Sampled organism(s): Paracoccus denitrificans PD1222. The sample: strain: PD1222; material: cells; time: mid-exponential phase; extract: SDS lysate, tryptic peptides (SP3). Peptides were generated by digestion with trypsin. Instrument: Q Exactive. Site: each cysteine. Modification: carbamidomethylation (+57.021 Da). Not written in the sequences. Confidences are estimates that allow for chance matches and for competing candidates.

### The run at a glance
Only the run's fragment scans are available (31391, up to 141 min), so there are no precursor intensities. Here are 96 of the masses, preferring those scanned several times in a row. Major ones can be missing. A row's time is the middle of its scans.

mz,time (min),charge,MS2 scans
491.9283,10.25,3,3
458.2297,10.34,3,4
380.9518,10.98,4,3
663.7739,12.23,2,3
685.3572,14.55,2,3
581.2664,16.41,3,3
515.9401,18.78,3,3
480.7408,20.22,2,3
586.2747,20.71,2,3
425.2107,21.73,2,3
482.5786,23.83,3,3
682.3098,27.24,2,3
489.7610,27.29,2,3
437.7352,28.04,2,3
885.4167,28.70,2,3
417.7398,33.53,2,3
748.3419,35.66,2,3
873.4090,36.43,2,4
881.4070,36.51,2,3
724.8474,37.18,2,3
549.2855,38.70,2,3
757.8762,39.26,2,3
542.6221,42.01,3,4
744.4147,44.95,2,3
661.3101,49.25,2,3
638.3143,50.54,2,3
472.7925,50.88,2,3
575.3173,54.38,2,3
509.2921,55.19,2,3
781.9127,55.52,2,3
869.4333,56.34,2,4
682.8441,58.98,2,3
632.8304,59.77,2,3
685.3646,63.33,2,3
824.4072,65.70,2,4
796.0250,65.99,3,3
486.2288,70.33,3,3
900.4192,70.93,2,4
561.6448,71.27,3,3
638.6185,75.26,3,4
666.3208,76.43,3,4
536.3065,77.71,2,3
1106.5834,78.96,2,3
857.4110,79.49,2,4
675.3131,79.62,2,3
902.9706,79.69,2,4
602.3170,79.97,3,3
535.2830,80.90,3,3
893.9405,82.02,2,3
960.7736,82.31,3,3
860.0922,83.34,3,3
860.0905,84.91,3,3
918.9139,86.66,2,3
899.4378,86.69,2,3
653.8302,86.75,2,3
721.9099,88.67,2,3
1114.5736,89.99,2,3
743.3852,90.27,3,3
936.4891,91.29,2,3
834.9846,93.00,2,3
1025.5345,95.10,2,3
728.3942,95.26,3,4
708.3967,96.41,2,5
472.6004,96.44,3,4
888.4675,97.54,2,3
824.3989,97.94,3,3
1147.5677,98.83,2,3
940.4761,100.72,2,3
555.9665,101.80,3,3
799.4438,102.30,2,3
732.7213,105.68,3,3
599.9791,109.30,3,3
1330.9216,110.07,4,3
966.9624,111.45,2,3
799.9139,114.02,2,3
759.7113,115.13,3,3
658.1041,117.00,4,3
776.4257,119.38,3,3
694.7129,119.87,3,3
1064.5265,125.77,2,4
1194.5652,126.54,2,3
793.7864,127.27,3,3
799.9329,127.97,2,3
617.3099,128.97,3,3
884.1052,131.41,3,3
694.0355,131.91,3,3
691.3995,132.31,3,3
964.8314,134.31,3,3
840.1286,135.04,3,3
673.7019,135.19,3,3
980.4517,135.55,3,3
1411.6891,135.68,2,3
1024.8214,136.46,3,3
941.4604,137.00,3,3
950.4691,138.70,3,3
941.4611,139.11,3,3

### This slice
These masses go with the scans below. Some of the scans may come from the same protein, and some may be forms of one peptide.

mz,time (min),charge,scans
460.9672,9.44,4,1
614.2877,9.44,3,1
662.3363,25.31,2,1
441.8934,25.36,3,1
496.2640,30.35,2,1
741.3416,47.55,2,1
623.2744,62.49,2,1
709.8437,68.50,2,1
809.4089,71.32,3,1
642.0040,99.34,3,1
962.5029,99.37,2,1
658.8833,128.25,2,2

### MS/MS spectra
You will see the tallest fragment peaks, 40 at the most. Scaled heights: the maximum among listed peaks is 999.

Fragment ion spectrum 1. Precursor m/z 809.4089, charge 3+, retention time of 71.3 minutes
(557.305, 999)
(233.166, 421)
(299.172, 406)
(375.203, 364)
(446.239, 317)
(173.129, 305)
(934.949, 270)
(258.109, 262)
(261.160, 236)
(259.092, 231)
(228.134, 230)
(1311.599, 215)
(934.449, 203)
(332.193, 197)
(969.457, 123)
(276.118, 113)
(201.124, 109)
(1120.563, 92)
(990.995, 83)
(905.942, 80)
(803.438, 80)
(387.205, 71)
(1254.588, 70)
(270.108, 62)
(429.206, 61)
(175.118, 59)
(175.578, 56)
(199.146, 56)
Peptide call: FINALGPSTDLNDQHFVPQGQK (probable)
Protein: Endonuclease (Pden_2088, A1B3T6)
Peaks accounted for: y3 332.19 | y5 557.31 | y7 803.44 | y16++ 905.94 | y17++ 934.45 | y18++ 991.00 | b2 261.16 | b3 375.20 | b4 446.24 | a2 233.17 | int. IN 228.13 | int. INA 299.17 | y17++ M+1 934.95

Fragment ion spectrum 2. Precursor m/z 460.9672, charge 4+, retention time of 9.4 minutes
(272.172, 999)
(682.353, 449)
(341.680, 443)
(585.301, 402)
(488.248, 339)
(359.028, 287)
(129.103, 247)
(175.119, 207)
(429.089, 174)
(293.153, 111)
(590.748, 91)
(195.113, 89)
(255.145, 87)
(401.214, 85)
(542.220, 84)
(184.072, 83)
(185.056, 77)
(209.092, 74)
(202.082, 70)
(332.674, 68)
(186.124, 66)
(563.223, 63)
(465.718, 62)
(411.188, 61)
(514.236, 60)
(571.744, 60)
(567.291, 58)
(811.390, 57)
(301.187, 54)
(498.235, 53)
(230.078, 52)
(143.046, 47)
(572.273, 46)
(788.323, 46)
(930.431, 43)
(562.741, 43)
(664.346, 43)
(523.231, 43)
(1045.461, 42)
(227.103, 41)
Peptide call: NDTDRNEGKEPPSEPR (secure)
Protein: Endonuclease (Pden_2088, A1B3T6)
Peaks accounted for: y1 175.12 | y2 272.17 | y3 401.21 | y4 488.25 | y5 585.30 | y5++ 293.15 | y6 682.35 | y6++ 341.68 | y7 811.39 | b2 230.08 | y2-NH3 255.15 | y5-H2O 567.29 | y6-H2O 664.35 | y6-H2O++ 332.67 | b10-NH3++ 571.74 | a2 202.08 | int. GK 186.12 | int. PP 195.11 | int. EP-H2O 209.09 | int. EP 227.10 | int. EPPS 411.19

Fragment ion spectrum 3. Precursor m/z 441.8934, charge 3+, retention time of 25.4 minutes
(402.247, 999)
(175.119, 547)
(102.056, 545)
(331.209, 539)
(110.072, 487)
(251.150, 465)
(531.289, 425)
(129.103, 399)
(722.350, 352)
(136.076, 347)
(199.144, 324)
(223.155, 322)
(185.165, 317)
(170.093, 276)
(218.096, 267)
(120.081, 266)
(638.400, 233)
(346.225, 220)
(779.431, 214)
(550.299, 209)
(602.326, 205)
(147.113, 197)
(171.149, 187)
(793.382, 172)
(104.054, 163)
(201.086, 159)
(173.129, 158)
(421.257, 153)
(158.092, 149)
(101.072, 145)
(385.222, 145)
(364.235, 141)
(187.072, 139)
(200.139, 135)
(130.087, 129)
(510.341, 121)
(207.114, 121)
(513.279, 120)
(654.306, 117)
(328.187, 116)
Peptide call: HILGEGDAEAGVR (secure)
Protein: Endonuclease (Pden_2088, A1B3T6)
Peaks accounted for: y1 175.12 | y3 331.21 | y4 402.25 | y5 531.29 | y6 602.33 | b2 251.15 | b3 364.24 | b4 421.26 | b5 550.30 | b7 722.35 | b8 793.38 | y1-NH3 158.09 | y4-NH3 385.22 | y5-H2O 513.28 | b3-H2O 346.23 | a2 223.16 | int. GE 187.07 | int. AE 201.09 | Imm-E 102.06 | Imm-H 110.07

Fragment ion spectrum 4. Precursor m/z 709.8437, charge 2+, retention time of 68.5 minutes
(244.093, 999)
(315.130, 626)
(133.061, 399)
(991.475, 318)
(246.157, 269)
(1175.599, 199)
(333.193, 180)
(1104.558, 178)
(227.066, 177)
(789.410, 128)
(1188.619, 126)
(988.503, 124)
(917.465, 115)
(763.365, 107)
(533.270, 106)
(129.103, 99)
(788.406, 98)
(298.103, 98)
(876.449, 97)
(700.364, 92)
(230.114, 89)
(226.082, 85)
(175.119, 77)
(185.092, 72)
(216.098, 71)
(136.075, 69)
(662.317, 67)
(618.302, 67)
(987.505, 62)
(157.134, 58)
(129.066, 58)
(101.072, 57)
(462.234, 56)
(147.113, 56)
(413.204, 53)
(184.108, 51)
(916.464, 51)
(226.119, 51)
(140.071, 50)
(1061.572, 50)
Peptide call: DQAIDLTEAEWK (secure)
Protein: Endonuclease (Pden_2088, A1B3T6)
Peaks accounted for: y1 147.11 | y2 333.19 | y3 462.23 | y4 533.27 | y5 662.32 | y6 763.37 | y7 876.45 | y8 991.48 | y9 1104.56 | y10 1175.60 | b2 244.09 | b3 315.13 | y1-H2O 129.10 | b2-H2O 226.08 | b2-NH3 227.07 | b3-NH3 298.10 | a2 216.10 | Imm-Q 101.07
Probable second peptide in the scan: QTSLAQGIWADAR (2+), giving y1 175.12 | b2 230.11 | y2 246.16 | y5 618.30 | y7 788.41 | y8 916.46 | y9 987.51

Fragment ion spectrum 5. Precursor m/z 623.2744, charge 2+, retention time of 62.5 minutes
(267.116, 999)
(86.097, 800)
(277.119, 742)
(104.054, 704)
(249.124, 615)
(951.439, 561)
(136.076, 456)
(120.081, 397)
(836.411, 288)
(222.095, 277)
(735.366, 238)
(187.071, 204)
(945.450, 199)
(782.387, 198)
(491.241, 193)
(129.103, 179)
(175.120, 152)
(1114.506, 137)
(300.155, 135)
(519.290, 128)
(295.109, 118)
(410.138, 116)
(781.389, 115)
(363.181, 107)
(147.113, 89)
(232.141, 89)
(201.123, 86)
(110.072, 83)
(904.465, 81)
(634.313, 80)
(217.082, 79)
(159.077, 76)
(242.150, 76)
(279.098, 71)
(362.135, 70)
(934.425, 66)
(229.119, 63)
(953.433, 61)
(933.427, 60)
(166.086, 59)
Peptide call: MYDTLMQMGR (secure)
Protein: Endonuclease (Pden_2088, A1B3T6)
Peaks accounted for: y1 175.12 | y2 232.14 | y3 363.18 | y4 491.24 | y6 735.37 | y7 836.41 | y8 951.44 | y9 1114.51 | b2 295.11 | b3 410.14 | y8-H2O 933.43 | y8-NH3 934.43 | a2 267.12 | int. DT 217.08 | int. YD 279.10 | Imm-L/I 86.10 | Imm-M 104.05 | Imm-Y 136.08
Probable second peptide in the scan: DALYFDGSISR (2+), giving b2 187.07 | b3 300.16 | y5 519.29 | y6 634.31 | y7 781.39

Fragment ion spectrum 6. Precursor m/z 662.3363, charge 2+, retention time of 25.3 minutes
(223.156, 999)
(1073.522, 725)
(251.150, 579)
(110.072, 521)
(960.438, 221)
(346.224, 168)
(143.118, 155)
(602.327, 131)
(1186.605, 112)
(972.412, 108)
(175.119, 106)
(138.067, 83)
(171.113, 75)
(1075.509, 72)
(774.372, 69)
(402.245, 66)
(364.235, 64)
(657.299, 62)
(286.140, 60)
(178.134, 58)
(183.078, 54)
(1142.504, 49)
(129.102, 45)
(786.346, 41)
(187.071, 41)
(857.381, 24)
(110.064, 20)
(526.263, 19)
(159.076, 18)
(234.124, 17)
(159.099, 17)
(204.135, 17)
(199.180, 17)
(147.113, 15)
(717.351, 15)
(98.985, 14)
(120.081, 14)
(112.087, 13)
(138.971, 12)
Same neutral mass as scan 3, at another charge and at about the same time. Recurring here: scan 3's b2, b3, y1, y4 and y6.
Peptide call: HILGEGDAEAGVR (secure)
Protein: Endonuclease (Pden_2088, A1B3T6)
Peaks accounted for: y1 175.12 | y4 402.25 | y6 602.33 | y7 717.35 | y8 774.37 | y10 960.44 | y11 1073.52 | y12 1186.61 | b2 251.15 | b3 364.24 | b3-H2O 346.22 | a2 223.16 | int. LG-CO 143.12 | int. GE-CO 159.08 | int. LG 171.11 | int. GE 187.07 | Imm-H 110.07 | Imm-R-NH3 112.09

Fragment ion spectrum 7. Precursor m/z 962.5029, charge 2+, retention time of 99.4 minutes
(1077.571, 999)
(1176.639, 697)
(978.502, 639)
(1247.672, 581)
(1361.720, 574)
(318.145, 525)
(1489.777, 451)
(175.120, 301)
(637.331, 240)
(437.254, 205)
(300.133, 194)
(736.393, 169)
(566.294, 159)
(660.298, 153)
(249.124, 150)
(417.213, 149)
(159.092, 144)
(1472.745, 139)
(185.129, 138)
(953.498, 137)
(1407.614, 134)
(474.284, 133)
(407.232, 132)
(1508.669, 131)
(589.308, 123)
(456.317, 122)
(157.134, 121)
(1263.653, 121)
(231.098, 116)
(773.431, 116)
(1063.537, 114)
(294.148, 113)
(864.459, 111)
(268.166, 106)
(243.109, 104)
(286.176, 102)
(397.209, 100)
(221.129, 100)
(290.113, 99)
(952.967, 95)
Peptide call: FTSVQNAVVNQVAEYVR (secure)
Protein: Endonuclease (Pden_2088, A1B3T6)
Peaks accounted for: y1 175.12 | y3 437.25 | y4 566.29 | y5 637.33 | y6 736.39 | y7 864.46 | y8 978.50 | y9 1077.57 | y10 1176.64 | y11 1247.67 | y12 1361.72 | y13 1489.78 | b2 249.12 | y13-NH3 1472.75 | b3-H2O 318.15 | b4-H2O 417.21 | b6-NH3 660.30 | a2 221.13 | precursor-H2O++ 953.50 | int. QN 243.11

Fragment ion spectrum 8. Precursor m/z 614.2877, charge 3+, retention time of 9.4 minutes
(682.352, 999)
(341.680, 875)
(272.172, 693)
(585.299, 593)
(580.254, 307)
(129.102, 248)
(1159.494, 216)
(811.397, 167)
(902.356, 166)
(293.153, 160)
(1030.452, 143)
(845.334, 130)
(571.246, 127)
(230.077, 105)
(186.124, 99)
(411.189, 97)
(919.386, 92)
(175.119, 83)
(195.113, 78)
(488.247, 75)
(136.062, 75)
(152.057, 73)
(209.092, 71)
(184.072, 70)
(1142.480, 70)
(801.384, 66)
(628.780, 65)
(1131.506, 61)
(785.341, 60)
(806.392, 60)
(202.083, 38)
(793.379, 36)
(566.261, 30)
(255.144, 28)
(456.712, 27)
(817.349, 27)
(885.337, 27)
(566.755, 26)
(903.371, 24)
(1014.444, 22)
Same neutral mass as scan 2, at another charge and at about the same time. Shared peaks include scan 2's y1, y2, y4, y5, y5++, y6, y6++ and y7.
Peptide call: NDTDRNEGKEPPSEPR (secure)
Protein: Endonuclease (Pden_2088, A1B3T6)
Peaks accounted for: y1 175.12 | y2 272.17 | y4 488.25 | y5 585.30 | y5++ 293.15 | y6 682.35 | y6++ 341.68 | y7 811.40 | y14++ 806.39 | b2 230.08 | b7 845.33 | b8 902.36 | b9 1030.45 | b10 1159.49 | b10++ 580.25 | b11++ 628.78 | b14++ 785.34 | y2-NH3 255.14 | y7-H2O 793.38 | b8-NH3 885.34 | b10-NH3 1142.48 | b10-H2O++ 571.25 | a2 202.08 | a7 817.35 | a10 1131.51 | int. GK 186.12 | int. PP 195.11 | int. EPPS 411.19

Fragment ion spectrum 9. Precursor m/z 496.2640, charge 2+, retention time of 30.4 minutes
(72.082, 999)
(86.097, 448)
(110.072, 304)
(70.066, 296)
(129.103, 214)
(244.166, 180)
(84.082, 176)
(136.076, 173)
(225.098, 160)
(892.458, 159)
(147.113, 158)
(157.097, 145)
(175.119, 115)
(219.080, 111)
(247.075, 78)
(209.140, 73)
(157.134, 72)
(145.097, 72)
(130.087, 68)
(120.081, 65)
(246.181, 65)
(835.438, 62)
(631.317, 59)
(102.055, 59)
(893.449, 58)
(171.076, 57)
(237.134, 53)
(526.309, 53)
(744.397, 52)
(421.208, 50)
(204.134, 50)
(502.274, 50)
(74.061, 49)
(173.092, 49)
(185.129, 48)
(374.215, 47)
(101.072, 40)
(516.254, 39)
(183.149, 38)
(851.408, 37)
Peptide call: VGGSSVNMLK (probable)
Protein: Endonuclease (Pden_2088, A1B3T6)
Peaks accounted for: y1 147.11 | y8 835.44 | y9 892.46 | b2 157.10 | y1-NH3 130.09 | y3-NH3 374.22 | a2 129.10 | Imm-V 72.08 | Imm-K-NH3 84.08 | Imm-L/I 86.10

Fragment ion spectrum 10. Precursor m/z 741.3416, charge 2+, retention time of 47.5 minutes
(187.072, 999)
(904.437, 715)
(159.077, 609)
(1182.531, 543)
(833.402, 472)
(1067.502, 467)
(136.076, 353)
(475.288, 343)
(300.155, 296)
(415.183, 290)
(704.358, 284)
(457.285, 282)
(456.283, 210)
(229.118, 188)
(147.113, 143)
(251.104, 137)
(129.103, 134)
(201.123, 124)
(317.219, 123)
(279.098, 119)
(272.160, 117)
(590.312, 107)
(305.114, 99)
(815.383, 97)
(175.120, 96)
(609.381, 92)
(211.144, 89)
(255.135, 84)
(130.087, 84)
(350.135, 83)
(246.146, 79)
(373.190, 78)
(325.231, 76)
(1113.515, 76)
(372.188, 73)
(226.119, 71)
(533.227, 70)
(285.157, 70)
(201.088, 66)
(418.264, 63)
Peptide call: DALDYAENDGTGLK (secure)
Protein: Endonuclease (Pden_2088, A1B3T6)
Peaks accounted for: y1 147.11 | y3 317.22 | y4 418.26 | y5 475.29 | y6 590.31 | y7 704.36 | y8 833.40 | y9 904.44 | y10 1067.50 | y11 1182.53 | b2 187.07 | b3 300.16 | b4 415.18 | y1-H2O 129.10 | y1-NH3 130.09 | y8-H2O 815.38 | a2 159.08 | a3 272.16 | int. AE 201.09 | int. LD-CO 201.12 | int. LD 229.12 | int. DY-CO 251.10 | int. DY 279.10 | int. DYA 350.14 | Imm-Y 136.08

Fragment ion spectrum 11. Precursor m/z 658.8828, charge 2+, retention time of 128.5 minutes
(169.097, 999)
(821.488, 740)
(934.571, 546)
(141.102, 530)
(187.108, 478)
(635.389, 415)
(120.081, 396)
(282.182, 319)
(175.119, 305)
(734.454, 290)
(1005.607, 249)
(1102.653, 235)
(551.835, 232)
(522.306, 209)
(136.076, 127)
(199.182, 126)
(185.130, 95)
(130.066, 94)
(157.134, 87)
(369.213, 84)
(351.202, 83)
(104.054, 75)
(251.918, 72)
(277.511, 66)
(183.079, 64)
Peptide call: DVPALSVISFLR (secure)
Protein: Endonuclease (Pden_2088, A1B3T6)
Peaks accounted for: y1 175.12 | y4 522.31 | y5 635.39 | y6 734.45 | y7 821.49 | y8 934.57 | y9 1005.61 | y10 1102.65 | y10++ 551.84 | a2 187.11 | int. PA-CO 141.10 | int. AL-CO 157.13 | int. PA 169.10 | int. AL 185.13 | int. PAL 282.18 | int. PALS 369.21 | Imm-F 120.08

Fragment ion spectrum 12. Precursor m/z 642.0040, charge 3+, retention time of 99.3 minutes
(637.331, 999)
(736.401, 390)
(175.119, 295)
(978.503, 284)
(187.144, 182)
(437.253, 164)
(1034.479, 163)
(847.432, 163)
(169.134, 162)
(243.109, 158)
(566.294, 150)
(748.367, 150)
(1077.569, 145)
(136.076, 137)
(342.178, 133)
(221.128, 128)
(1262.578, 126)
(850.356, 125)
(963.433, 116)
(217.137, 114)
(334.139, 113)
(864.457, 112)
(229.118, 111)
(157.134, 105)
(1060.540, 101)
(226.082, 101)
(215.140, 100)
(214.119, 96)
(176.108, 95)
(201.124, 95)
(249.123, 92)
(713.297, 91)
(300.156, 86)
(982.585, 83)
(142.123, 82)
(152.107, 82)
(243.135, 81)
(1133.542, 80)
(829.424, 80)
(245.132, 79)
Same neutral mass as scan 7, at another charge and at about the same time. Recurring here: scan 7's y1, y3, y4, y5, y6, y7, y8 and y9.
Peptide call: FTSVQNAVVNQVAEYVR (secure)
Protein: Endonuclease (Pden_2088, A1B3T6)
Peaks accounted for: y1 175.12 | y3 437.25 | y4 566.29 | y5 637.33 | y6 736.40 | y7 864.46 | y8 978.50 | y9 1077.57 | b2 249.12 | b7 748.37 | b8 847.43 | b10 1060.54 | b8-H2O 829.42 | a2 221.13 | int. VN 214.12 | int. QN 243.11 | int. VAE 300.16 | int. VQN 342.18 | Imm-Y 136.08
Probable second peptide in the scan: LTDAFIEVALHDEYMR (3+), giving b2 215.14 | y5 713.30 | y6 850.36 | y7 963.43 | y8 1034.48 | y9 1133.54 | y10 1262.58

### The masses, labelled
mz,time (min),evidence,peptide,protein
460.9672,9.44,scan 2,NDTDRNEGKEPPSEPR,Endonuclease (A1B3T6)
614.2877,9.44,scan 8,NDTDRNEGKEPPSEPR,Endonuclease (A1B3T6)
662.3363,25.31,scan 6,HILGEGDAEAGVR,Endonuclease (A1B3T6)
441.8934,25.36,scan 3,HILGEGDAEAGVR,Endonuclease (A1B3T6)
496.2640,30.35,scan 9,VGGSSVNMLK,Endonuclease (A1B3T6)
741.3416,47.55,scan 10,DALDYAENDGTGLK,Endonuclease (A1B3T6)
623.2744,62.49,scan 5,MYDTLMQMGR,Endonuclease (A1B3T6)
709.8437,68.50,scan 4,DQAIDLTEAEWK,Endonuclease (A1B3T6)
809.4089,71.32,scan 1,FINALGPSTDLNDQHFVPQGQK,Endonuclease (A1B3T6)
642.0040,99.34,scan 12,FTSVQNAVVNQVAEYVR,Endonuclease (A1B3T6)
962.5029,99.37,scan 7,FTSVQNAVVNQVAEYVR,Endonuclease (A1B3T6)
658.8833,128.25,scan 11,DVPALSVISFLR,Endonuclease (A1B3T6)

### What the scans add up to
- Scans 1, 2, 3, 4, 5, 6, 7, 8, 9, 10, 11 and 12: 9 peptides of Endonuclease (Pden_2088, A1B3T6). These scans cover residues 467-483, 557-570, 599-608, 714-735, 743-754, 804-813, 834-845, 857-872 and 878-890 of its 955 residues.